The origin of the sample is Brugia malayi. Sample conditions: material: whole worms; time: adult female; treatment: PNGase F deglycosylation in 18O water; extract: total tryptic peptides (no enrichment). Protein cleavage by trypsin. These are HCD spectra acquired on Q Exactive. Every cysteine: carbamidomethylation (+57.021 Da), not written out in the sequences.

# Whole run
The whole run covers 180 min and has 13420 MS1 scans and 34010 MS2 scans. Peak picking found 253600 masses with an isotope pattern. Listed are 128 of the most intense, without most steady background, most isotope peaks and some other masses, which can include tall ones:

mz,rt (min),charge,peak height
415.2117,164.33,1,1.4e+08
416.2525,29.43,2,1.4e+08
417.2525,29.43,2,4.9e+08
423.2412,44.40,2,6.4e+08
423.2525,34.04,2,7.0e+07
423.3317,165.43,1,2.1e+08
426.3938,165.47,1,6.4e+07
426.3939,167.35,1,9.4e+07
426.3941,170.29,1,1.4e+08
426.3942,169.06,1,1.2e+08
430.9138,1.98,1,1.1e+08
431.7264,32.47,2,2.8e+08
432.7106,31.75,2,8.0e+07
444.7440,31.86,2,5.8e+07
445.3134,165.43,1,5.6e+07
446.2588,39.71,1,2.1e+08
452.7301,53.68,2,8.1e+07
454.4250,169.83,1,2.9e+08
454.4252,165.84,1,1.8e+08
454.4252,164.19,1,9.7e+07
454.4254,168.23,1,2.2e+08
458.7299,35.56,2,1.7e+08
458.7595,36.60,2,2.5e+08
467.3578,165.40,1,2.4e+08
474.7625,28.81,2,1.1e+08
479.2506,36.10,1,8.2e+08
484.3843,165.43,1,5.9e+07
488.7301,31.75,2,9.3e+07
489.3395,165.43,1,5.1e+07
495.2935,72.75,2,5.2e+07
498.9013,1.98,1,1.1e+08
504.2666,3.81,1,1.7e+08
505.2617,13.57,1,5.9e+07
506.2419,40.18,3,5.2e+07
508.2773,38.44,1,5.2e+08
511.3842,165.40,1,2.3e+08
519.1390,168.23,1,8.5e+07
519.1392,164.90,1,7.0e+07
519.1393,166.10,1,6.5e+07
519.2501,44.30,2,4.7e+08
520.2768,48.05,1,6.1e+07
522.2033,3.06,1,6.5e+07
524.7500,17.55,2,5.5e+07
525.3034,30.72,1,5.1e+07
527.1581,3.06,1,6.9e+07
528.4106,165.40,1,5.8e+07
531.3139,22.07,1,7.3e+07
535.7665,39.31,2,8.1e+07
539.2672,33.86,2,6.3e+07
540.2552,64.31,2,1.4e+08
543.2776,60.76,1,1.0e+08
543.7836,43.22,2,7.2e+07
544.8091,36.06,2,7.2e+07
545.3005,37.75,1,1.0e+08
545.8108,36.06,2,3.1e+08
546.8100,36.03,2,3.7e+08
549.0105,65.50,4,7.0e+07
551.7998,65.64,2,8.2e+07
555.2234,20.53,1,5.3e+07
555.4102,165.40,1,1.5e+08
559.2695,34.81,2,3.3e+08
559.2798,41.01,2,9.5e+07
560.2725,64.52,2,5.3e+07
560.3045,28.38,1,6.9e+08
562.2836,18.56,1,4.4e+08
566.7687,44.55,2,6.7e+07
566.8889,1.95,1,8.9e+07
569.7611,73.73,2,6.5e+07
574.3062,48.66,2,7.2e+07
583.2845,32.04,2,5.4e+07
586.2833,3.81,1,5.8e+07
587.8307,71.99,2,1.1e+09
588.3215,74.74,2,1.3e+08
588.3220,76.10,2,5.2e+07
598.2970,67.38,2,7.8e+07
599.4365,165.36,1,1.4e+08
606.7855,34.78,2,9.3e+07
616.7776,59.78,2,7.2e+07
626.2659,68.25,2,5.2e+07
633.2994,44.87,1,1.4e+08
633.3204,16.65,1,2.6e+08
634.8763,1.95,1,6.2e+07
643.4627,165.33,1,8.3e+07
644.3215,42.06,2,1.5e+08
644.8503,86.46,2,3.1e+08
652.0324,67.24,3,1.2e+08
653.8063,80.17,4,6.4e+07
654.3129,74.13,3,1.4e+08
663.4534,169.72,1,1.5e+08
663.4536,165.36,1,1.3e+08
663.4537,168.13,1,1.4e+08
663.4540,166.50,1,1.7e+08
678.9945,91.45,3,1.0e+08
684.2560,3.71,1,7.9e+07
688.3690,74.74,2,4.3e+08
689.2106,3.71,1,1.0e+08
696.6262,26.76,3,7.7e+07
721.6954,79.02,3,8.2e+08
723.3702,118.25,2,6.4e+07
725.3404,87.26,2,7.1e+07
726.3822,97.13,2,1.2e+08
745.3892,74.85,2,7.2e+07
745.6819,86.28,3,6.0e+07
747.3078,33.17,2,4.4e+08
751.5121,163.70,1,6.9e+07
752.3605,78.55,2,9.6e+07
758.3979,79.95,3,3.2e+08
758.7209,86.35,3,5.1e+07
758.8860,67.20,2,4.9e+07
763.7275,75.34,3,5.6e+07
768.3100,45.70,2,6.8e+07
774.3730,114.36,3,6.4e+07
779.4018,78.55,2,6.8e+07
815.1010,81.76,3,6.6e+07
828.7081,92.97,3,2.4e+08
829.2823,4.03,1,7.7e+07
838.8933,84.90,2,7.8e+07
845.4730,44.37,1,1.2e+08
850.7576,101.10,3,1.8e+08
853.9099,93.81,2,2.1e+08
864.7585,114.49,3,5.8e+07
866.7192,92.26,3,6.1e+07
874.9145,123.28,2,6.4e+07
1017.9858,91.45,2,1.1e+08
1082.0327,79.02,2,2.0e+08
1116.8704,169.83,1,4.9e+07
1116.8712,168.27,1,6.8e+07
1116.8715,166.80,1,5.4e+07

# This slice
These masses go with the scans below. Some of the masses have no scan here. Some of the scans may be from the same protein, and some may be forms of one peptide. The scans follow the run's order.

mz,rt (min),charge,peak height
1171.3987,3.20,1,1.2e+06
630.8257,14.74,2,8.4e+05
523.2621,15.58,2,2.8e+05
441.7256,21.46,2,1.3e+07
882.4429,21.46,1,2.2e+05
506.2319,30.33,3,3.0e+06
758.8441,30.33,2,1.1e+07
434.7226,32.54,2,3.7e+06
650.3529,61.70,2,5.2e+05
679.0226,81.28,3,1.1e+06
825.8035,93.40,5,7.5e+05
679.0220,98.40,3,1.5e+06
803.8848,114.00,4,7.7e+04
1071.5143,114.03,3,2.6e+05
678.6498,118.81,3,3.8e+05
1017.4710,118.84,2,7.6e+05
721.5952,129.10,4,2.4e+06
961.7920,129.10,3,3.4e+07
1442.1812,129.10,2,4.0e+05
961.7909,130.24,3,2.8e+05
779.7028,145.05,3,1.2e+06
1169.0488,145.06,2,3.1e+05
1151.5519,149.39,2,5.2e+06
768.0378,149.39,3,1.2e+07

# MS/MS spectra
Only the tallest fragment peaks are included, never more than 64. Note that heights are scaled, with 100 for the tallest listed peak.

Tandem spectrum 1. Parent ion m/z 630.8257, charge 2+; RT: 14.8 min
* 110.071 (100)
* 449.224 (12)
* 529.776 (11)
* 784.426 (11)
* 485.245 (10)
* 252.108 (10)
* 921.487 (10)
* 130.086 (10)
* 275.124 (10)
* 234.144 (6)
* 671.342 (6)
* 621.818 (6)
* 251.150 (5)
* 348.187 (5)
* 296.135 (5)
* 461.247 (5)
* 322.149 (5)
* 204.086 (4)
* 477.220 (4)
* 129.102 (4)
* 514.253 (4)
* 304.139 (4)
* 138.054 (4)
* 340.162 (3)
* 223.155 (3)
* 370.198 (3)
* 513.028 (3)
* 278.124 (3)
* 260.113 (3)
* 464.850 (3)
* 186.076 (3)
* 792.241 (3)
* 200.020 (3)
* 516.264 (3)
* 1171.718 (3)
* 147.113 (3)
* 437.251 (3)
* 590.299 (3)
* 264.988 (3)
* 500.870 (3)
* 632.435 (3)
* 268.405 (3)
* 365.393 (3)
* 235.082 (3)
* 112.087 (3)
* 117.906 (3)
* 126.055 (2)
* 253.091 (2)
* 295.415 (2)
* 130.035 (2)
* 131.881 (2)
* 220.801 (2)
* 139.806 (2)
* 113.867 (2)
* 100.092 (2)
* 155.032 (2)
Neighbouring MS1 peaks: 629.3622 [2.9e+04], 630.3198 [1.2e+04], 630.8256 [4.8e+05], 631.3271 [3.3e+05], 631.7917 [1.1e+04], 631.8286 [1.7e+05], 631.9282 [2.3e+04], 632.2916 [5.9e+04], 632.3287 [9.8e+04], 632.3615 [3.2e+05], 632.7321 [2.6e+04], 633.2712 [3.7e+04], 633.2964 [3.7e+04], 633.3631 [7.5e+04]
Candidate: TTHHISVHNSK
Match confidence: 0.99
Fragment matches: 110.071 = H immonium; 449.224 = a4; 529.776 = y9(2+); 784.426 = y7; 485.245 = y4; 252.108 = int HN; 921.487 = y8; 130.086 = y1-NH3; 275.124 = int HH; 234.144 = y2; 671.342 = y6; 621.818 = precursor-H2O(2+); 251.150 = int HI; 348.187 = y3; 461.247 = y8(2+); 322.149 = b3-H2O; 477.220 = b4; 129.102 = y1-H2O; 514.253 = b9(2+); 340.162 = b3; 223.155 = int HI-CO; 147.113 = y1; 437.251 = int HISV; 590.299 = b5

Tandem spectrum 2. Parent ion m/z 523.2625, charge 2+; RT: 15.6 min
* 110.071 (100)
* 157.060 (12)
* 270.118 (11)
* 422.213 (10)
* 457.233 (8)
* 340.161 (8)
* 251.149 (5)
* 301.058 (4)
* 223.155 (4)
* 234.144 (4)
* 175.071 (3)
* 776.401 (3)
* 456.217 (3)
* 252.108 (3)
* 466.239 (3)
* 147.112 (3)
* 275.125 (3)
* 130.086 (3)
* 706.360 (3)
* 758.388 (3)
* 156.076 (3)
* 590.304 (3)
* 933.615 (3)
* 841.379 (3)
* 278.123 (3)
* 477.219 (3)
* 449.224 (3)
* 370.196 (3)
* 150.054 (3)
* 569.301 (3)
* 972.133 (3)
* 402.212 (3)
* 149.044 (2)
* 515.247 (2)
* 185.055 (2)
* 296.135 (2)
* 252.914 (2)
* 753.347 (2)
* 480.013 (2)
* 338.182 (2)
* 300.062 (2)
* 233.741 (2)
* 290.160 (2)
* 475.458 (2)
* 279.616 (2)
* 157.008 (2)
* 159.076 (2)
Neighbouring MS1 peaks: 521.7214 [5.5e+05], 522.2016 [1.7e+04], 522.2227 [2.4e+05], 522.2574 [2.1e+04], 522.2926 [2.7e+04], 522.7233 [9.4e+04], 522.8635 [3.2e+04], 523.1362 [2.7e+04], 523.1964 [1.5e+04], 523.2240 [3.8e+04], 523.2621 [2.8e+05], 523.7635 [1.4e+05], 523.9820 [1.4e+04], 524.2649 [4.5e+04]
Compared with scan 1, the neutral mass is about 215.13 Da lighter. The peaks in common include that scan's b3, b4 and b5. Shifted by that mass, divided by the ion's charge: that scan's y4 to 270.118 (y2 here), y6 to 456.217 (y4 here), y7 to 569.301 (y5 here), y8 to 706.360 (y6 here), y9(2+) to 422.213 (y7(2+) here).
Candidate: TTHHISVHN
Match confidence: 0.99
Fragment matches: 110.071 = H immonium; 270.118 = y2; 422.213 = y7(2+); 457.233 = b8(2+); 340.161 = b3; 251.149 = int HI; 223.155 = int HI-CO; 776.401 = b7; 456.217 = y4; 252.108 = y2-H2O; 275.125 = int HH; 706.360 = y6; 758.388 = b7-H2O; 590.304 = b5; 477.219 = b4; 449.224 = a4; 569.301 = y5; 338.182 = int HIS

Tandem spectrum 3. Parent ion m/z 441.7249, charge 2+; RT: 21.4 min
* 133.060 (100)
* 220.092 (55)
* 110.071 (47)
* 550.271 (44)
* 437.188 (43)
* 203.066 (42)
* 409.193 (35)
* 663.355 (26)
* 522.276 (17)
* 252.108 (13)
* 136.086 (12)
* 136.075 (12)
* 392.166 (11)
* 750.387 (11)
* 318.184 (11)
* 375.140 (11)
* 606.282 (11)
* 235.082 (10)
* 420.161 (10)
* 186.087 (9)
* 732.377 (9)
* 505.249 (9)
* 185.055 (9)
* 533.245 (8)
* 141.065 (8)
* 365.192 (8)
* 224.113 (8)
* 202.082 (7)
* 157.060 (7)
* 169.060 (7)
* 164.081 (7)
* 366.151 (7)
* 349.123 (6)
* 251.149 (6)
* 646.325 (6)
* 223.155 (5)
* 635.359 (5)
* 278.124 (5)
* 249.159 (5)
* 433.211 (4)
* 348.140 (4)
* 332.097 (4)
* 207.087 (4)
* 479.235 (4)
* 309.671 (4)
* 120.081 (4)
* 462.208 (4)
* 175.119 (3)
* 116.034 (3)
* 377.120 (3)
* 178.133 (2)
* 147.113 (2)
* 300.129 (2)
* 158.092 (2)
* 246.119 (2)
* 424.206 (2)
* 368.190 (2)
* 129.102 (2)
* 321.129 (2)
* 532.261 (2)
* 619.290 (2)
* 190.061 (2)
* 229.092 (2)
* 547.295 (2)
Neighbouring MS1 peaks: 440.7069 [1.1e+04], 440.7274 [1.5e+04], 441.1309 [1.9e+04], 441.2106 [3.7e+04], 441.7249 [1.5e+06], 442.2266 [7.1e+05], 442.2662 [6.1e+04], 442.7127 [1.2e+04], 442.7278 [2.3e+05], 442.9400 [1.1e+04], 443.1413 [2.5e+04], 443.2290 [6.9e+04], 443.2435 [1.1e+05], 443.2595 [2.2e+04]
Candidate: ANNHIISN
Match confidence: 0.99
Fragment matches: 133.060 = y1; 220.092 = y2; 110.071 = H immonium; 550.271 = b5; 437.188 = b4; 203.066 = y2-NH3; 409.193 = a4; 663.355 = b6; 522.276 = a5; 252.108 = int NH; 750.387 = b7; 420.161 = b4-NH3; 186.087 = b2; 732.377 = b7-H2O; 533.245 = b5-NH3; 365.192 = int NHI; 224.113 = int NH-CO; 202.082 = y2-H2O; 169.060 = b2-NH3; 366.151 = int NNH; 251.149 = int HI; 646.325 = b6-NH3; 223.155 = int HI-CO; 635.359 = a6; 433.211 = precursor-NH3(2+); 479.235 = int NNHI; 116.034 = y1-NH3; 300.129 = b3; 158.092 = a2; 532.261 = b5-H2O; 229.092 = int NN

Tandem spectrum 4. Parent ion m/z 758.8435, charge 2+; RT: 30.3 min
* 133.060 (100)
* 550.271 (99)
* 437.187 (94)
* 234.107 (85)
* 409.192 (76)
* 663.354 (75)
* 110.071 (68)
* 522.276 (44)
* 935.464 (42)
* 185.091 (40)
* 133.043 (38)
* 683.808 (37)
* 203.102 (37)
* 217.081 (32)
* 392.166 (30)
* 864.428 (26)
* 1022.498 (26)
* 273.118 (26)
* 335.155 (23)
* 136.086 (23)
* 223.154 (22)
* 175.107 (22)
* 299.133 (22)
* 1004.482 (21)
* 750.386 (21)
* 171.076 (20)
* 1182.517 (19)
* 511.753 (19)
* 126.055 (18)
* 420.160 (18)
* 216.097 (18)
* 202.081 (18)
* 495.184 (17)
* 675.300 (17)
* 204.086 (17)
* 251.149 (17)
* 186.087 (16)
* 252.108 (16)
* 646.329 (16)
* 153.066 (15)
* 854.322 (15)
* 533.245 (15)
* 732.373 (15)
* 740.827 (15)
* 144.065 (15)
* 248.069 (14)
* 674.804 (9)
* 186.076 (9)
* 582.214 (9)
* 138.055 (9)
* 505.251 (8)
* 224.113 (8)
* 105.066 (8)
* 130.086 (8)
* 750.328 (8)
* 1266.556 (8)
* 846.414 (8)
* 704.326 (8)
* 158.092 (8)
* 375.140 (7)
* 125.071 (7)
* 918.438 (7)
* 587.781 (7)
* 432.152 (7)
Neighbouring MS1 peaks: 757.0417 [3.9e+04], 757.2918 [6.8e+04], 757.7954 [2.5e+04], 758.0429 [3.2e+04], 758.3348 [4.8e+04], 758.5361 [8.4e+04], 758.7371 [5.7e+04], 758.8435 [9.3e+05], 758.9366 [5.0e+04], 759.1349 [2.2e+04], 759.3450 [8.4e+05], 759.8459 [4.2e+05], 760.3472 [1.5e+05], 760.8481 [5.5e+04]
Relative to scan 3, the neutral mass is about 634.24 Da heavier. Recurring here: that scan's b2, b4, b5, b6, b7 and y1. Shifted by that mass: that scan's y2 to 854.322 (y8 here).
Candidate: ANNHIISNASCTTN
Match confidence: 0.99
Fragment matches: 133.060 = y1; 550.271 = b5; 437.187 = b4; 234.107 = y2; 409.192 = a4; 663.354 = b6; 110.071 = H immonium; 522.276 = a5; 935.464 = b9; 185.091 = int TT-H2O; 133.043 = C(cam) immonium; 683.808 = b13-H2O(2+); 203.102 = int TT; 217.081 = y2-NH3; 864.428 = b8; 1022.498 = b10; 273.118 = int SNA; 335.155 = y3; 223.154 = int HI-CO; 175.107 = int TT-CO; 1004.482 = b10-H2O; 750.386 = b7; 1182.517 = b11; 511.753 = b10(2+); 420.160 = b4-NH3; 216.097 = y2-H2O; 202.081 = int SN; 495.184 = y4; 251.149 = int HI; 186.087 = b2; 252.108 = int NH; 646.329 = b6-NH3; 854.322 = y8; 533.245 = b5-NH3; 732.373 = b7-H2O; 248.069 = int SC; 582.214 = y5; 224.113 = int NH-CO; 750.328 = precursor-NH3(2+); 1266.556 = b12-NH3; 846.414 = b8-H2O; 158.092 = a2; 918.438 = b9-NH3

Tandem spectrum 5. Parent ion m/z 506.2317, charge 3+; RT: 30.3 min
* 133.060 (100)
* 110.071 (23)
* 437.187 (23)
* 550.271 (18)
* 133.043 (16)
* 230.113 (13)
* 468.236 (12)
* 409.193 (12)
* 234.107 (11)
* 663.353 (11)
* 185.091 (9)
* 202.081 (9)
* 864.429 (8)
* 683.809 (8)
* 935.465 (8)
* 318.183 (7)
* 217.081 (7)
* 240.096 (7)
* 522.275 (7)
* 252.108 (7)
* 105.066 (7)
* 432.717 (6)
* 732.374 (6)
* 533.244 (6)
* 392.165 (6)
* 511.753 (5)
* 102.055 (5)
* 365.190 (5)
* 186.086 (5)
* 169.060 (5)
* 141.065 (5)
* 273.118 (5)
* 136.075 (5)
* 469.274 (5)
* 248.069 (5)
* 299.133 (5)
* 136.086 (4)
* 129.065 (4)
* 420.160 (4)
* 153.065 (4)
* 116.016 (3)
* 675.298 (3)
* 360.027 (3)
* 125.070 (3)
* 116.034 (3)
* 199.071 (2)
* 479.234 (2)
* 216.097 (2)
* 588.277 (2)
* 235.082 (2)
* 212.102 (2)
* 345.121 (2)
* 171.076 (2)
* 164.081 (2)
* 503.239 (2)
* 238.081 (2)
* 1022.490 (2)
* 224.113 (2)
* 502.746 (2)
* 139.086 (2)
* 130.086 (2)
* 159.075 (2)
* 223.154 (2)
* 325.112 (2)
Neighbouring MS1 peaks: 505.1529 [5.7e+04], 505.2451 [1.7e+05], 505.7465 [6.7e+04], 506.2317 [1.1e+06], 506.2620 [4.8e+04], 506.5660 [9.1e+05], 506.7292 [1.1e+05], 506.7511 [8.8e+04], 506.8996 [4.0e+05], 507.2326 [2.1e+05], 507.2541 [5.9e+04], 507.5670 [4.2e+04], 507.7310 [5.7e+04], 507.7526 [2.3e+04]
The same neutral mass as scan 4, at another charge and at about the same time. Shared peaks include scan 4's b5, b6, b8, b9, b10, b10(2+), y1 and y2.
Candidate: ANNHIISNASCTTN
Match confidence: 0.99
Fragment matches: 133.060 = y1; 110.071 = H immonium; 437.187 = b4; 550.271 = b5; 133.043 = C(cam) immonium; 468.236 = b9(2+); 409.193 = a4; 234.107 = y2; 663.353 = b6; 202.081 = int SN; 864.429 = b8; 683.809 = b13-H2O(2+); 935.465 = b9; 217.081 = y2-NH3; 522.275 = a5; 252.108 = int NH; 432.717 = b8(2+); 732.374 = b7-H2O; 533.244 = b5-NH3; 511.753 = b10(2+); 365.190 = int NHI; 186.086 = b2; 169.060 = b2-NH3; 141.065 = int AS-H2O; 273.118 = int SNA; 248.069 = int SC; 420.160 = b4-NH3; 116.034 = y1-NH3; 479.234 = int NNHI; 216.097 = y2-H2O; 503.239 = b10-NH3(2+); 1022.490 = b10; 224.113 = int NH-CO; 502.746 = b10-H2O(2+); 159.075 = int AS

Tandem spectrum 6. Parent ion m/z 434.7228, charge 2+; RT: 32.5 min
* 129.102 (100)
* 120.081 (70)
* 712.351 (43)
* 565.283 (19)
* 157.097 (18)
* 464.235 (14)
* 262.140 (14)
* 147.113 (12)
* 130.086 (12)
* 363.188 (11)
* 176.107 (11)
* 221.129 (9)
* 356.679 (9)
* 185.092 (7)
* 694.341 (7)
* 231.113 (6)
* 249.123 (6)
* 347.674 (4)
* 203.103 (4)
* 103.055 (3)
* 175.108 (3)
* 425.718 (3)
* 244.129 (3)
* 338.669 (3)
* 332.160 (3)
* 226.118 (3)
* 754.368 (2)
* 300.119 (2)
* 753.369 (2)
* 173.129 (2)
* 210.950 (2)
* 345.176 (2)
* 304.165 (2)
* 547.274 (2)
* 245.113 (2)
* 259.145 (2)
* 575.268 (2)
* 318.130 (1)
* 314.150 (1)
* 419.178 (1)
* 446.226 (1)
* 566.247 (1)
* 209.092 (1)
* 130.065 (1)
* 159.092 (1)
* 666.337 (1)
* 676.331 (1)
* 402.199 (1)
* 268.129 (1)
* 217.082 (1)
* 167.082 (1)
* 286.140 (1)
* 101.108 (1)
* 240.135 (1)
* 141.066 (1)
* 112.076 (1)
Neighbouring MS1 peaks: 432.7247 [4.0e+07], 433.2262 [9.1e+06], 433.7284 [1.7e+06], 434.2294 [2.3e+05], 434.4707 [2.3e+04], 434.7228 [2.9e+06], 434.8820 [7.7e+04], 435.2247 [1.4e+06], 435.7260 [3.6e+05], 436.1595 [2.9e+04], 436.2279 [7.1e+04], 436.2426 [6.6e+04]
Candidate: GVFTTTDK
Match confidence: 0.99
Fragment matches: 129.102 = a2; 120.081 = F immonium; 712.351 = y6; 565.283 = y5; 157.097 = b2; 464.235 = y4; 262.140 = y2; 147.113 = y1; 130.086 = y1-NH3; 363.188 = y3; 221.129 = int FT-CO; 356.679 = y6(2+); 185.092 = int TT-H2O; 694.341 = y6-H2O; 231.113 = int FT-H2O; 249.123 = int FT; 347.674 = y6-H2O(2+); 203.103 = int TT; 175.108 = int TT-CO; 425.718 = precursor-H2O(2+); 244.129 = y2-H2O; 300.119 = int TTD-H2O; 345.176 = y3-H2O; 304.165 = b3; 547.274 = y5-H2O; 245.113 = y2-NH3; 318.130 = int TTD; 419.178 = int TTTD; 446.226 = y4-H2O; 217.082 = int TD; 101.108 = K immonium

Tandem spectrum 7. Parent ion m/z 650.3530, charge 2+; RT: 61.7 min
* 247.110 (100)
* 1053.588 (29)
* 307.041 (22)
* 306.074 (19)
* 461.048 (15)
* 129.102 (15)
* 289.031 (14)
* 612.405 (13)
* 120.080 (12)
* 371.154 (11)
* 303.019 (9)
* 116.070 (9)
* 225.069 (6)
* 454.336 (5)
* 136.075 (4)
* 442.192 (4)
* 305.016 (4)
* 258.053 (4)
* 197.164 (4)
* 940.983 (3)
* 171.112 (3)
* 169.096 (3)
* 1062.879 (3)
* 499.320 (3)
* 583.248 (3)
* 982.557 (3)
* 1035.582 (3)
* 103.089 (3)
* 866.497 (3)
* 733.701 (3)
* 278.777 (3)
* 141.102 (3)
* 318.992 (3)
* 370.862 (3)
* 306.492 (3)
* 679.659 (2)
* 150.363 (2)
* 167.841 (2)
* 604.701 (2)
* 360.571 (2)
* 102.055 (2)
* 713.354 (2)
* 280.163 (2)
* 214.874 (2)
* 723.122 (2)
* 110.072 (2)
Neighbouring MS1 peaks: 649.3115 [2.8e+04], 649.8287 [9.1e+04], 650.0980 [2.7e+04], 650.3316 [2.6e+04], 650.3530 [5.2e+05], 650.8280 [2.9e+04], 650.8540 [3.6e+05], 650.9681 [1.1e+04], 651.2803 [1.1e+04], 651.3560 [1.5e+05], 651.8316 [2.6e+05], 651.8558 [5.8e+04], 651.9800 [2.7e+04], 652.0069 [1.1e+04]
Candidate: KVIISAPSADAPM
Match confidence: 0.75
Runners-up: another sequence or form (prob. 0.25)
Fragment matches: 247.110 = y2; 1053.588 = b11; 612.405 = b6; 371.154 = int PSAD; 454.336 = b4; 442.192 = int PSADA; 169.096 = int AP; 982.557 = b10; 1035.582 = b11-H2O; 141.102 = int AP-CO

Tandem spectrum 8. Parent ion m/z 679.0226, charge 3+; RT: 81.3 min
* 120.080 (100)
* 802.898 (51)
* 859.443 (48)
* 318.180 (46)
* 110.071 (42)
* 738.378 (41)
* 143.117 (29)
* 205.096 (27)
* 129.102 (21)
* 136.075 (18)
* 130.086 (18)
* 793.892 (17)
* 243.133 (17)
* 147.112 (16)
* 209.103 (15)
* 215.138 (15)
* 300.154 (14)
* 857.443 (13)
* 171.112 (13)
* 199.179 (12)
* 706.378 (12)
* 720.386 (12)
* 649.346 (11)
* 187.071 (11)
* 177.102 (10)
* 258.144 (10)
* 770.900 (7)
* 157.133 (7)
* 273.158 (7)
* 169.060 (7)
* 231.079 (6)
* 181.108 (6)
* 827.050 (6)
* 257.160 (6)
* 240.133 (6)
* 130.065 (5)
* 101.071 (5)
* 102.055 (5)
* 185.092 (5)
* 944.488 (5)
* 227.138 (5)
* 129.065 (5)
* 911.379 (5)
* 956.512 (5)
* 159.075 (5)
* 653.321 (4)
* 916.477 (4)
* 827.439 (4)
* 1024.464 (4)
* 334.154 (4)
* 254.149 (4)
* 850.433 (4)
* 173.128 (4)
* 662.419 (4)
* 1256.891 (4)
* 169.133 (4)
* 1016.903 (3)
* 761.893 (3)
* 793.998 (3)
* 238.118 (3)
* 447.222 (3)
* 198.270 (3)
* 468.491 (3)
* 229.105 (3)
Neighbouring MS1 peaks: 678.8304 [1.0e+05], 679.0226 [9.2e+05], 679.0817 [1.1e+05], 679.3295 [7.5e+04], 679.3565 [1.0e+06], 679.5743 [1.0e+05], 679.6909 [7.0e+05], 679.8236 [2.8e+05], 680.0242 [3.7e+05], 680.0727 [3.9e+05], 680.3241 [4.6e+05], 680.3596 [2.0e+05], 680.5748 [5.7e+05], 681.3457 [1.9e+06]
Candidate: FGIIEGLM(+15.99)TTVHATTATQK
Match confidence: 0.99
Fragment matches: 120.080 = F immonium; 802.898 = y15(2+); 859.443 = y16(2+); 318.180 = b3; 110.071 = H immonium; 738.378 = y14(2+); 143.117 = int GI-CO; 205.096 = b2; 129.102 = y1-H2O; 130.086 = y1-NH3; 793.892 = y15-H2O(2+); 243.133 = int IE; 147.112 = y1; 209.103 = int HA; 215.138 = int IE-CO; 300.154 = int IEG; 857.443 = y8; 171.112 = int GI; 706.378 = y14-CH4SO(2+); 720.386 = y7; 649.346 = y6; 187.071 = int EG; 177.102 = a2; 258.144 = y2-NH3; 770.900 = y15-CH4SO(2+); 169.060 = int EG-H2O; 181.108 = int HA-CO; 257.160 = y2-H2O; 101.071 = Q immonium; 102.055 = E immonium; 944.488 = y18(2+); 956.512 = y9; 159.075 = int EG-CO; 653.321 = y12(2+); 827.439 = y16-CH4SO(2+); 850.433 = y16-H2O(2+)

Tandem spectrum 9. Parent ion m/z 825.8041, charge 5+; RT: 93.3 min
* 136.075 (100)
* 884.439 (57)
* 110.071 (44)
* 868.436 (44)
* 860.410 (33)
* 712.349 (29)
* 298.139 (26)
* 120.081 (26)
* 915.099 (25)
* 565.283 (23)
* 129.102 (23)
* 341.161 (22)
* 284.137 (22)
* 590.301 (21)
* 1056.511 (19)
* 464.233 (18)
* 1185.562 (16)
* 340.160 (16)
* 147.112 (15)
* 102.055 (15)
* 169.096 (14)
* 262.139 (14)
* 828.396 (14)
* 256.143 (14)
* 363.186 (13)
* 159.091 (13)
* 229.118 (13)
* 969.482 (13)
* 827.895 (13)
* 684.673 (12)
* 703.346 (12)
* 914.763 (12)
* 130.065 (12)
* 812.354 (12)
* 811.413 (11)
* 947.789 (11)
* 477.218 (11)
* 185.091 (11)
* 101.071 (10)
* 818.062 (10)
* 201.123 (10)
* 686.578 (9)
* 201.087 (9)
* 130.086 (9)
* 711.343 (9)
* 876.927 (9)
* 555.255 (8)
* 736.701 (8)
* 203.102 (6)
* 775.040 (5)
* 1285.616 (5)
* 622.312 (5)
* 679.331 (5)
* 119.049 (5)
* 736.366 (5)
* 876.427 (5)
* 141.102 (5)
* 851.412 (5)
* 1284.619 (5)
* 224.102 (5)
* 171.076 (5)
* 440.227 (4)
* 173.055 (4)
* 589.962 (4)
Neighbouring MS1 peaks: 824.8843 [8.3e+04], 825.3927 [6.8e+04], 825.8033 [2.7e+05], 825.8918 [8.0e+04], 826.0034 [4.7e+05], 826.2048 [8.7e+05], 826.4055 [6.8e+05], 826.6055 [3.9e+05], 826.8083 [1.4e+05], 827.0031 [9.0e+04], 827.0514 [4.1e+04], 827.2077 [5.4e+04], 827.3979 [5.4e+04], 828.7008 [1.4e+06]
Compared with scan 1, this peptide measures about 2864.35 Da heavier. Shared peaks include that scan's b3, b4, b5 and y1.
Candidate: TTHHISVHNSKDPAEIPWGVDGAEYVVESTGVFTTTDK
Match confidence: 0.99
Fragment matches: 136.075 = Y immonium; 884.439 = b16(2+); 110.071 = H immonium; 868.436 = y8; 860.410 = b24(3+); 712.349 = y6; 298.139 = int PAE; 120.081 = F immonium; 915.099 = b25(3+) 13C; 565.283 = y5; 129.102 = y1-H2O; 341.161 = int PWG; 284.137 = int PW; 590.301 = b5; 1056.511 = y10; 464.233 = y4; 1185.562 = y11; 340.160 = b3; 147.112 = y1; 102.055 = E immonium; 169.096 = int PA; 262.139 = y2; 828.396 = b15(2+) 13C; 256.143 = int PW-CO; 363.186 = y3; 159.091 = W immonium; 229.118 = int VE; 969.482 = y9; 827.895 = b15(2+); 703.346 = b19(3+); 914.763 = b25(3+); 811.413 = y7; 947.789 = b26(3+); 477.218 = b4; 185.091 = b2-H2O; 201.123 = int IS; 201.087 = int AE; 130.086 = y1-NH3; 555.255 = int PWGVD; 736.701 = b20(3+) 13C; 203.102 = b2; 1285.616 = y12 13C; 622.312 = b17(3+); 679.331 = b12(2+); 736.366 = b20(3+); 141.102 = int PA-CO; 851.412 = y8-NH3; 1284.619 = y12; 440.227 = int PWGV; 173.055 = int DG; 589.962 = b16(3+)

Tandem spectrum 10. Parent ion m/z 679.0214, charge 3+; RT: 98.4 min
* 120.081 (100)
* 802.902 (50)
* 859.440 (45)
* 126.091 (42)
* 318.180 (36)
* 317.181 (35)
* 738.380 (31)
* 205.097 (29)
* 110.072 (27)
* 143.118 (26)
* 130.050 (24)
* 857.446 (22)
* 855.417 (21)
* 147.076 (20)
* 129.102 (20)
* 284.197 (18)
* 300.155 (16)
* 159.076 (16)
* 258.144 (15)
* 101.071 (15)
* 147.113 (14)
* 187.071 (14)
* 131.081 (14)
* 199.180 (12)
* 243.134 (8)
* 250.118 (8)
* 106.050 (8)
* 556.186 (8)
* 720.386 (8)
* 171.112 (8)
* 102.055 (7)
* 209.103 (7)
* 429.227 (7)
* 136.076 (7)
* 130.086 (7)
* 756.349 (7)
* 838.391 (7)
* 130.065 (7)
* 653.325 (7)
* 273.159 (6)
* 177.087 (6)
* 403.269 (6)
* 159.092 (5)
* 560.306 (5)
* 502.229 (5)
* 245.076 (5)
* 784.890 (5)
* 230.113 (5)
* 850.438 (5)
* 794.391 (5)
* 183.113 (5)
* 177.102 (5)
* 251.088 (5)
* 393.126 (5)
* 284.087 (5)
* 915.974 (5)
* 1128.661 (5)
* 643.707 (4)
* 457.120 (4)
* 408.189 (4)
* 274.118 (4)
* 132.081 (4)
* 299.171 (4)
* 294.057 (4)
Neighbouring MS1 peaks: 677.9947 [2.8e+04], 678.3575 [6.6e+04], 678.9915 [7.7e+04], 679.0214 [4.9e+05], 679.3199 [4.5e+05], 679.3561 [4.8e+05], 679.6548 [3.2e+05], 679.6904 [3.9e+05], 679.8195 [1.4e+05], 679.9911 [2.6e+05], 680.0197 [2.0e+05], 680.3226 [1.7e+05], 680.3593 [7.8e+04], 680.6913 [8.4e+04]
The same precursor as scan 8, but 17 min later. The peaks in common include that scan's b3, y1, y7, y8, y12(2+), y14(2+), y15(2+) and y16(2+).
Candidate: FGIIEGLM(+15.99)TTVHATTATQK
Match confidence: 0.90
Fragment matches: 120.081 = F immonium; 802.902 = y15(2+); 859.440 = y16(2+); 318.180 = b3; 738.380 = y14(2+); 205.097 = b2; 110.072 = H immonium; 143.118 = int GI-CO; 857.446 = y8; 129.102 = y1-H2O; 284.197 = int GII; 300.155 = int IEG; 159.076 = int EG-CO; 258.144 = y2-NH3; 101.071 = Q immonium; 147.113 = y1; 187.071 = int EG; 243.134 = int IE; 720.386 = y7; 171.112 = int GI; 102.055 = E immonium; 209.103 = int HA; 429.227 = y8(2+); 130.086 = y1-NH3; 653.325 = y12(2+); 560.306 = b5; 230.113 = int TQ; 850.438 = y16-H2O(2+); 794.391 = y15-NH3(2+); 177.102 = a2

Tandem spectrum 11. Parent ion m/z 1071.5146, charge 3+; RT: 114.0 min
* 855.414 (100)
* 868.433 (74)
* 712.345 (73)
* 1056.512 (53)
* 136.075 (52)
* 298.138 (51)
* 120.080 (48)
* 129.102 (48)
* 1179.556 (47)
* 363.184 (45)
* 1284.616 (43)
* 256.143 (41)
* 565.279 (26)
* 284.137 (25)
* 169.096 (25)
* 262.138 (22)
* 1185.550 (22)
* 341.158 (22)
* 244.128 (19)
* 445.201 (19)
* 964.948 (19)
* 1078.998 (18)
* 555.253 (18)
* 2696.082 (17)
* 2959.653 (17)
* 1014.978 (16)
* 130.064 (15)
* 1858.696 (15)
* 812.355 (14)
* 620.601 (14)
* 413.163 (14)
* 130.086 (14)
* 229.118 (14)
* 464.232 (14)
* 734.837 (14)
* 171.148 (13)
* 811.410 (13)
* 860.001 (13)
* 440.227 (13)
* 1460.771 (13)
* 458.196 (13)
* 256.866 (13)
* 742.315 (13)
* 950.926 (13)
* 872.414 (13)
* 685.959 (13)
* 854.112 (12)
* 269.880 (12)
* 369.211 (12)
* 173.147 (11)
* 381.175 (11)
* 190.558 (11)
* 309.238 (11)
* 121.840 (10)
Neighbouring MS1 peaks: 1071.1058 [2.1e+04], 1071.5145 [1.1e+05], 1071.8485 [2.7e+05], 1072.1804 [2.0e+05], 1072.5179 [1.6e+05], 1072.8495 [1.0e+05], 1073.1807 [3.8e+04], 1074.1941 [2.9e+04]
Against scan 9, this peptide measures about 912.46 Da lighter. The peaks in common include that scan's y4, y5, y6, y7, y8, y10, y11 and y12.
Candidate: NSKDPAEIPWGVDGAEYVVESTGVFTTTDK
Match confidence: 0.90
Fragment matches: 855.414 = b8; 868.433 = y8; 712.345 = y6; 1056.512 = y10; 136.075 = Y immonium; 298.138 = int PAE; 120.080 = F immonium; 129.102 = y1-H2O; 1179.556 = y22(2+); 363.184 = y3; 1284.616 = y12; 256.143 = int PW-CO; 565.279 = y5; 284.137 = int PW; 169.096 = int PA; 262.138 = y2; 1185.550 = y11; 341.158 = int PWG; 244.128 = y2-H2O; 445.201 = b4; 964.948 = b18(2+); 1078.998 = b20(2+); 555.253 = int PWGVD; 413.163 = int DPAE; 130.086 = y1-NH3; 229.118 = int VE; 464.232 = y4; 811.410 = y7; 440.227 = int PWGV; 458.196 = int WGVD

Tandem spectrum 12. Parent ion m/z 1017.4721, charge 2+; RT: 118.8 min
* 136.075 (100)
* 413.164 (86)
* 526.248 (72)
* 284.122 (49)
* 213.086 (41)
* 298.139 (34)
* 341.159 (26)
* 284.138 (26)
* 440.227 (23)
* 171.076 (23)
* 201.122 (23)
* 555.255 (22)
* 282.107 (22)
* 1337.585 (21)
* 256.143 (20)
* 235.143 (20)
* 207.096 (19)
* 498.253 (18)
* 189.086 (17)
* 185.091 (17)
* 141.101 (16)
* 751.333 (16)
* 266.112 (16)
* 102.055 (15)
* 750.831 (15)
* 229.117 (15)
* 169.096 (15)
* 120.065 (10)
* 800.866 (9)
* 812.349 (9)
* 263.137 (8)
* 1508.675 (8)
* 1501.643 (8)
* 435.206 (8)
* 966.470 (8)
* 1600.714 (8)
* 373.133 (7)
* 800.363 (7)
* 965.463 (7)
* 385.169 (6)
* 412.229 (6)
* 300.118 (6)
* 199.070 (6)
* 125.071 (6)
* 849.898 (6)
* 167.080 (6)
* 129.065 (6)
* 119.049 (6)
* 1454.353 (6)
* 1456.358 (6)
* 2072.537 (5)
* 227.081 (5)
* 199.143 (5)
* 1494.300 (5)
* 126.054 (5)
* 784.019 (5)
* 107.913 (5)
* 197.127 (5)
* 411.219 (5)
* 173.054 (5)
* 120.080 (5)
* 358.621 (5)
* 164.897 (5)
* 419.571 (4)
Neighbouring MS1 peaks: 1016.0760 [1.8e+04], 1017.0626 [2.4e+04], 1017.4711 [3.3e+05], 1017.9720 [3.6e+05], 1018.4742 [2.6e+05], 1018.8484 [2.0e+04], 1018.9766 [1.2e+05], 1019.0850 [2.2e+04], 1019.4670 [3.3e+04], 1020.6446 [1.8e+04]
Candidate: DPAEIPWGVDGAEYVVEST
Match confidence: 0.99
Fragment matches: 136.075 = Y immonium; 413.164 = b4; 526.248 = b5; 284.122 = b3; 213.086 = b2; 298.139 = int PAE; 341.159 = int PWG; 284.138 = int PW; 440.227 = int PWGV; 201.122 = int VE-CO; 555.255 = int PWGVD; 1337.585 = b13; 256.143 = int PW-CO; 235.143 = int YV-CO; 207.096 = y2; 498.253 = a5; 189.086 = y2-H2O; 185.091 = a2; 141.101 = int PA-CO; 266.112 = b3-H2O; 102.055 = y1-H2O; 229.117 = int VE; 169.096 = int PA; 120.065 = y1; 263.137 = int YV; 1508.675 = y14; 435.206 = y4; 966.470 = b9 13C; 373.133 = int DGAE; 965.463 = b9; 385.169 = a4; 129.065 = int GA; 199.143 = int VV; 411.219 = int PAEI; 173.054 = int DG

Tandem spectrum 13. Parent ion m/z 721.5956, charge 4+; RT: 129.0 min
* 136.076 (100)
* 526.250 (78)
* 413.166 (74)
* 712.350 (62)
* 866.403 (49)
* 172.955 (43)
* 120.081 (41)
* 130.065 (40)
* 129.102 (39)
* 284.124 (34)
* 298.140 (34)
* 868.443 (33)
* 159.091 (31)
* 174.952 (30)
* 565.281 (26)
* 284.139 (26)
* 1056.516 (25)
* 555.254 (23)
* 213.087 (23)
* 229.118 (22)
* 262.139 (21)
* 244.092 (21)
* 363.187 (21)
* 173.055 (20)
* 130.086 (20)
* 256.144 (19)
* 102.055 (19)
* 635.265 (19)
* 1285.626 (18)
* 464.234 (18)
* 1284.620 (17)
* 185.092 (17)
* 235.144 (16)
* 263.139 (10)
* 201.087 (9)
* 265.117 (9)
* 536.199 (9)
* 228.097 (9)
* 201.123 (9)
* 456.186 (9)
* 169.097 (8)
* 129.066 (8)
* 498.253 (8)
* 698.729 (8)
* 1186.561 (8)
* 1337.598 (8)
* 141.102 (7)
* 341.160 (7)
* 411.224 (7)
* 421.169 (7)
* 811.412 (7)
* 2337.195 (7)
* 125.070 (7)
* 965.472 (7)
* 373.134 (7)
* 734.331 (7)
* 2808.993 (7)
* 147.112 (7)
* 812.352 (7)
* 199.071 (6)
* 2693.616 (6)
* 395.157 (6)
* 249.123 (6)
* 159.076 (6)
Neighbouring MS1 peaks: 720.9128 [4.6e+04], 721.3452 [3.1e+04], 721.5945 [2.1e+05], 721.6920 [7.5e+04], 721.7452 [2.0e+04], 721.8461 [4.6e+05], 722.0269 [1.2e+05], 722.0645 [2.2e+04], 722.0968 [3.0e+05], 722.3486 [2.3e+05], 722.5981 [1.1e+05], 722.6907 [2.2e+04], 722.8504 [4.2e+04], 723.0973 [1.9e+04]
Relative to scan 11, the neutral mass is about 329.17 Da lighter. Shared peaks include scan 11's y3, y4, y5, y6, y7, y8, y10 and y12. Moved by the same mass: scan 11's b8 to 526.250 (b5 here).
Candidate: DPAEIPWGVDGAEYVVESTGVFTTTDK
Match confidence: 0.99
Fragment matches: 136.076 = Y immonium; 526.250 = b5; 413.166 = b4; 712.350 = y6; 866.403 = b8; 120.081 = F immonium; 129.102 = y1-H2O; 284.124 = b3; 298.140 = int PAE; 868.443 = y8; 159.091 = W immonium; 565.281 = y5; 284.139 = int PW; 1056.516 = y10; 555.254 = int PWGVD; 213.087 = b2; 229.118 = int VE; 262.139 = y2; 244.092 = int DGA; 363.187 = y3; 173.055 = int DG; 130.086 = y1-NH3; 256.144 = int PW-CO; 102.055 = E immonium; 1285.626 = y12 13C; 464.234 = y4; 1284.620 = y12; 185.092 = a2; 235.144 = int YV-CO; 263.139 = int YV; 201.087 = int AE; 201.123 = int VE-CO; 169.097 = int PA; 129.066 = int GA; 498.253 = a5; 1337.598 = b13; 141.102 = int PA-CO; 341.160 = int PWG; 411.224 = int PAEI; 421.169 = int GAEY; 811.412 = y7; 965.472 = b9; 373.134 = int DGAE; 147.112 = y1; 395.157 = b4-H2O; 249.123 = int FT; 159.076 = int TG

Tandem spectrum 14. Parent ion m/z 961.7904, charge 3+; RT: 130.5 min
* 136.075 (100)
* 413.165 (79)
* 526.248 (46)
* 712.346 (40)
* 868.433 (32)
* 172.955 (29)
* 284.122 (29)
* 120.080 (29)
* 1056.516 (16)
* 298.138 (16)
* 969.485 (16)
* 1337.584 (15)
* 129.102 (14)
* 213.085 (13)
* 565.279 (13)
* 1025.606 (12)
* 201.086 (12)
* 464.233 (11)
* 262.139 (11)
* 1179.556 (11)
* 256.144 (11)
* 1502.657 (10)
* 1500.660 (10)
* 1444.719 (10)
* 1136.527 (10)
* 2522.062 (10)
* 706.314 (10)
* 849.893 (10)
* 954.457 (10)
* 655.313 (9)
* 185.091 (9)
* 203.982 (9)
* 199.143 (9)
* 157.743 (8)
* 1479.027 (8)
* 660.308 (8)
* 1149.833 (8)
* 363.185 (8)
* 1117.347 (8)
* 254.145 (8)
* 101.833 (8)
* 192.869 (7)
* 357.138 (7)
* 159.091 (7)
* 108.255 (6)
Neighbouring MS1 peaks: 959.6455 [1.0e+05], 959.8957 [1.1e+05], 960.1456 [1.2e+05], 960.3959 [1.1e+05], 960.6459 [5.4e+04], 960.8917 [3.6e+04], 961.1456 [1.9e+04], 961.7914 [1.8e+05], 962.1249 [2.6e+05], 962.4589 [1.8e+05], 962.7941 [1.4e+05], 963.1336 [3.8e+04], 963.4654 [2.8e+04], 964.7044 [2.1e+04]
Same neutral mass as scan 13, at another charge. Shared peaks include that scan's b13, y2, y3, y4, y5, y6, y8 and y10.
Candidate: DPAEIPWGVDGAEYVVESTGVFTTTDK
Match confidence: 0.99
Fragment matches: 136.075 = Y immonium; 413.165 = b4; 526.248 = b5; 712.346 = y6; 868.433 = y8; 284.122 = b3; 120.080 = F immonium; 1056.516 = y10; 298.138 = int PAE; 969.485 = y9; 1337.584 = b13; 129.102 = y1-H2O; 213.085 = b2; 565.279 = y5; 201.086 = int AE; 464.233 = y4; 262.139 = y2; 1179.556 = y22(2+); 1500.660 = b14; 185.091 = a2; 199.143 = int VV; 363.185 = y3; 159.091 = W immonium

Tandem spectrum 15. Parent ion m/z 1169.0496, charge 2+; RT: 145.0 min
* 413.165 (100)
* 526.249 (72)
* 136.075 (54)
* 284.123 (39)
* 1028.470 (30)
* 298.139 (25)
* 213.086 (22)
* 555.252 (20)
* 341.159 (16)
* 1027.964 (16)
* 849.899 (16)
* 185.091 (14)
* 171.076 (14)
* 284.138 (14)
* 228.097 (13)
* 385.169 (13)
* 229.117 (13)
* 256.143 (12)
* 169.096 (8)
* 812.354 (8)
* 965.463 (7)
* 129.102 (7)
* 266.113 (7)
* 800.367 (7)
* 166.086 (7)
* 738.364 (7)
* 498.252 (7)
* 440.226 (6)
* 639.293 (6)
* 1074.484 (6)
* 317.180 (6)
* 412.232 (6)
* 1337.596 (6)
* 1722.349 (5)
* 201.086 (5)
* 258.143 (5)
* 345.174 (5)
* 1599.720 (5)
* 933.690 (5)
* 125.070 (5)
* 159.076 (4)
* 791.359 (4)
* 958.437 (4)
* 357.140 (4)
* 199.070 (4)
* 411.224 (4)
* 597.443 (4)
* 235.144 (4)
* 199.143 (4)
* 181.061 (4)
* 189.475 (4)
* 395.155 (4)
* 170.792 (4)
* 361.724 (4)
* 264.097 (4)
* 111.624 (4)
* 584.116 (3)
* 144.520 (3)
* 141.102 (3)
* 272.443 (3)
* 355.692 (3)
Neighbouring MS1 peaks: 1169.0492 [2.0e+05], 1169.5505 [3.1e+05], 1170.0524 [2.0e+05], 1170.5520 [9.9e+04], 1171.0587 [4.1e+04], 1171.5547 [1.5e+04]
Relative to scan 12, the neutral mass is about 303.15 Da heavier. Recurring here: that scan's b2, b3, b4, b5, b9 and b13. Shifted by that mass: scan 12's y4 to 738.364 (y7 here).
Candidate: DPAEIPWGVDGAEYVVESTGVF
Match confidence: 0.90
Fragment matches: 413.165 = b4; 526.249 = b5; 136.075 = Y immonium; 284.123 = b3; 298.139 = int PAE; 213.086 = b2; 555.252 = int PWGVD; 341.159 = int PWG; 185.091 = a2; 284.138 = int PW; 385.169 = a4; 229.117 = int VE; 256.143 = int PW-CO; 169.096 = int PA; 965.463 = b9; 266.113 = b3-H2O; 166.086 = y1; 738.364 = y7; 498.252 = a5; 440.226 = int PWGV; 639.293 = y6; 1337.596 = b13; 201.086 = int AE; 258.143 = int TGV; 345.174 = int STGV; 1599.720 = b15; 159.076 = int TG; 411.224 = int PAEI; 199.143 = int VV; 395.155 = b4-H2O; 141.102 = int PA-CO

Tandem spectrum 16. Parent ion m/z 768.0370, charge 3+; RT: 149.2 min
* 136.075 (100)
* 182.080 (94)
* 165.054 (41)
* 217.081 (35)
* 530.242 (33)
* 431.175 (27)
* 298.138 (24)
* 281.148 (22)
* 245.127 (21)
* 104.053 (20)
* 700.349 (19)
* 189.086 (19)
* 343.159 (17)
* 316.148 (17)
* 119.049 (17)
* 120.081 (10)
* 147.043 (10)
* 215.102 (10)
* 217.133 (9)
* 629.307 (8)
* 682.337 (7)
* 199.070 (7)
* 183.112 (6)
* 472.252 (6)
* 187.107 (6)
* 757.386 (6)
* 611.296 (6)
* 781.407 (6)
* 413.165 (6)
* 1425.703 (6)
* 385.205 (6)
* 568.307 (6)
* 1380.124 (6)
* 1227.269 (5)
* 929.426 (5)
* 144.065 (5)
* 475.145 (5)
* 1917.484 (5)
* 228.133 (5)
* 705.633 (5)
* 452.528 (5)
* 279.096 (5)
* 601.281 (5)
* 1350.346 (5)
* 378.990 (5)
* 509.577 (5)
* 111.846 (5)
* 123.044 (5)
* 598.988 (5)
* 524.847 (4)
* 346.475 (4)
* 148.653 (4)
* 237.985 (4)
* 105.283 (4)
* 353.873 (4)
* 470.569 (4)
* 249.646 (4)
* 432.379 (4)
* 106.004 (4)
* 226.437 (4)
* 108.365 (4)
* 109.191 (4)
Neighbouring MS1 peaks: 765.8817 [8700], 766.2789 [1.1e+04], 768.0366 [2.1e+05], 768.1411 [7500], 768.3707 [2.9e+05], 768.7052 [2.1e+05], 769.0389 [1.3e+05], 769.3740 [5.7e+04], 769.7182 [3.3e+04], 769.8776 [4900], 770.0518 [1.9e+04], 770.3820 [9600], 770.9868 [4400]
Candidate: DTVDVVAVNDPFINIDYMVY
Match confidence: 0.90
Fragment matches: 136.075 = Y immonium; 182.080 = y1; 217.081 = b2; 530.242 = b5; 431.175 = b4; 298.138 = b3-H2O; 281.148 = y2; 245.127 = int PF; 104.053 = M immonium; 700.349 = b7; 189.086 = a2; 343.159 = int NID; 316.148 = b3; 120.081 = F immonium; 215.102 = int VD; 217.133 = int PF-CO; 629.307 = b6; 682.337 = b7-H2O; 199.070 = b2-H2O; 472.252 = int PFIN; 187.107 = int VD-CO; 611.296 = b6-H2O; 781.407 = b8-H2O; 413.165 = b4-H2O; 385.205 = int DVVA; 228.133 = int IN; 279.096 = int DY

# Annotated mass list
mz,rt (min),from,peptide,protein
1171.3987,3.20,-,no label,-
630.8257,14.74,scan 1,TTHHISVHNSK,G3PD
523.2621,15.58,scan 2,TTHHISVHN,G3PD
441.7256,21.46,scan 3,ANNHIISN,G3PD
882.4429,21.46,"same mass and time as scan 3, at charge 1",ANNHIISN,G3PD
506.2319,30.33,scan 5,ANNHIISNASCTTN,G3PD
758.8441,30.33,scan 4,ANNHIISNASCTTN,G3PD
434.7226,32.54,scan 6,GVFTTTDK,G3PD
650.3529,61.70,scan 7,KVIISAPSADAPM (uncertain),"G3PD, if the peptide is right"
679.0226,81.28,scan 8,FGIIEGLM(+15.99)TTVHATTATQK,G3PD
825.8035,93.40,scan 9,TTHHISVHNSKDPAEIPWGVDGAEYVVESTGVFTTTDK,G3PD
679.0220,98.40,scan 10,FGIIEGLM(+15.99)TTVHATTATQK,G3PD
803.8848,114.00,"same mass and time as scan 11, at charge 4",NSKDPAEIPWGVDGAEYVVESTGVFTTTDK,G3PD
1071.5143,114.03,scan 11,NSKDPAEIPWGVDGAEYVVESTGVFTTTDK,G3PD
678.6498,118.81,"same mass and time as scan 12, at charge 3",DPAEIPWGVDGAEYVVEST,G3PD
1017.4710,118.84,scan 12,DPAEIPWGVDGAEYVVEST,G3PD
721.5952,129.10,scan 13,DPAEIPWGVDGAEYVVESTGVFTTTDK,G3PD
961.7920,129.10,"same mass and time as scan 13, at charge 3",DPAEIPWGVDGAEYVVESTGVFTTTDK,G3PD
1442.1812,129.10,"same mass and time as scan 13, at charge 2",DPAEIPWGVDGAEYVVESTGVFTTTDK,G3PD
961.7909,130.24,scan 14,DPAEIPWGVDGAEYVVESTGVFTTTDK,G3PD
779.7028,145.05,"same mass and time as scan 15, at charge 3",DPAEIPWGVDGAEYVVESTGVF,G3PD
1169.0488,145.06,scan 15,DPAEIPWGVDGAEYVVESTGVF,G3PD
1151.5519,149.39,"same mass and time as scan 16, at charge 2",DTVDVVAVNDPFINIDYMVY,G3PD
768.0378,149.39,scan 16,DTVDVVAVNDPFINIDYMVY,G3PD

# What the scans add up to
- Scans 1, 2, 3, 4, 5, 6, 8, 9, 10, 11, 12, 13, 14, 15 and 16: 12 peptides of Glyceraldehyde-3-phosphate dehydrogenase (G3PD, P48812). These scans cover residues 26-45, 74-111, 147-160 and 173-191 of its 339 residues. Scan 7 may belong here too.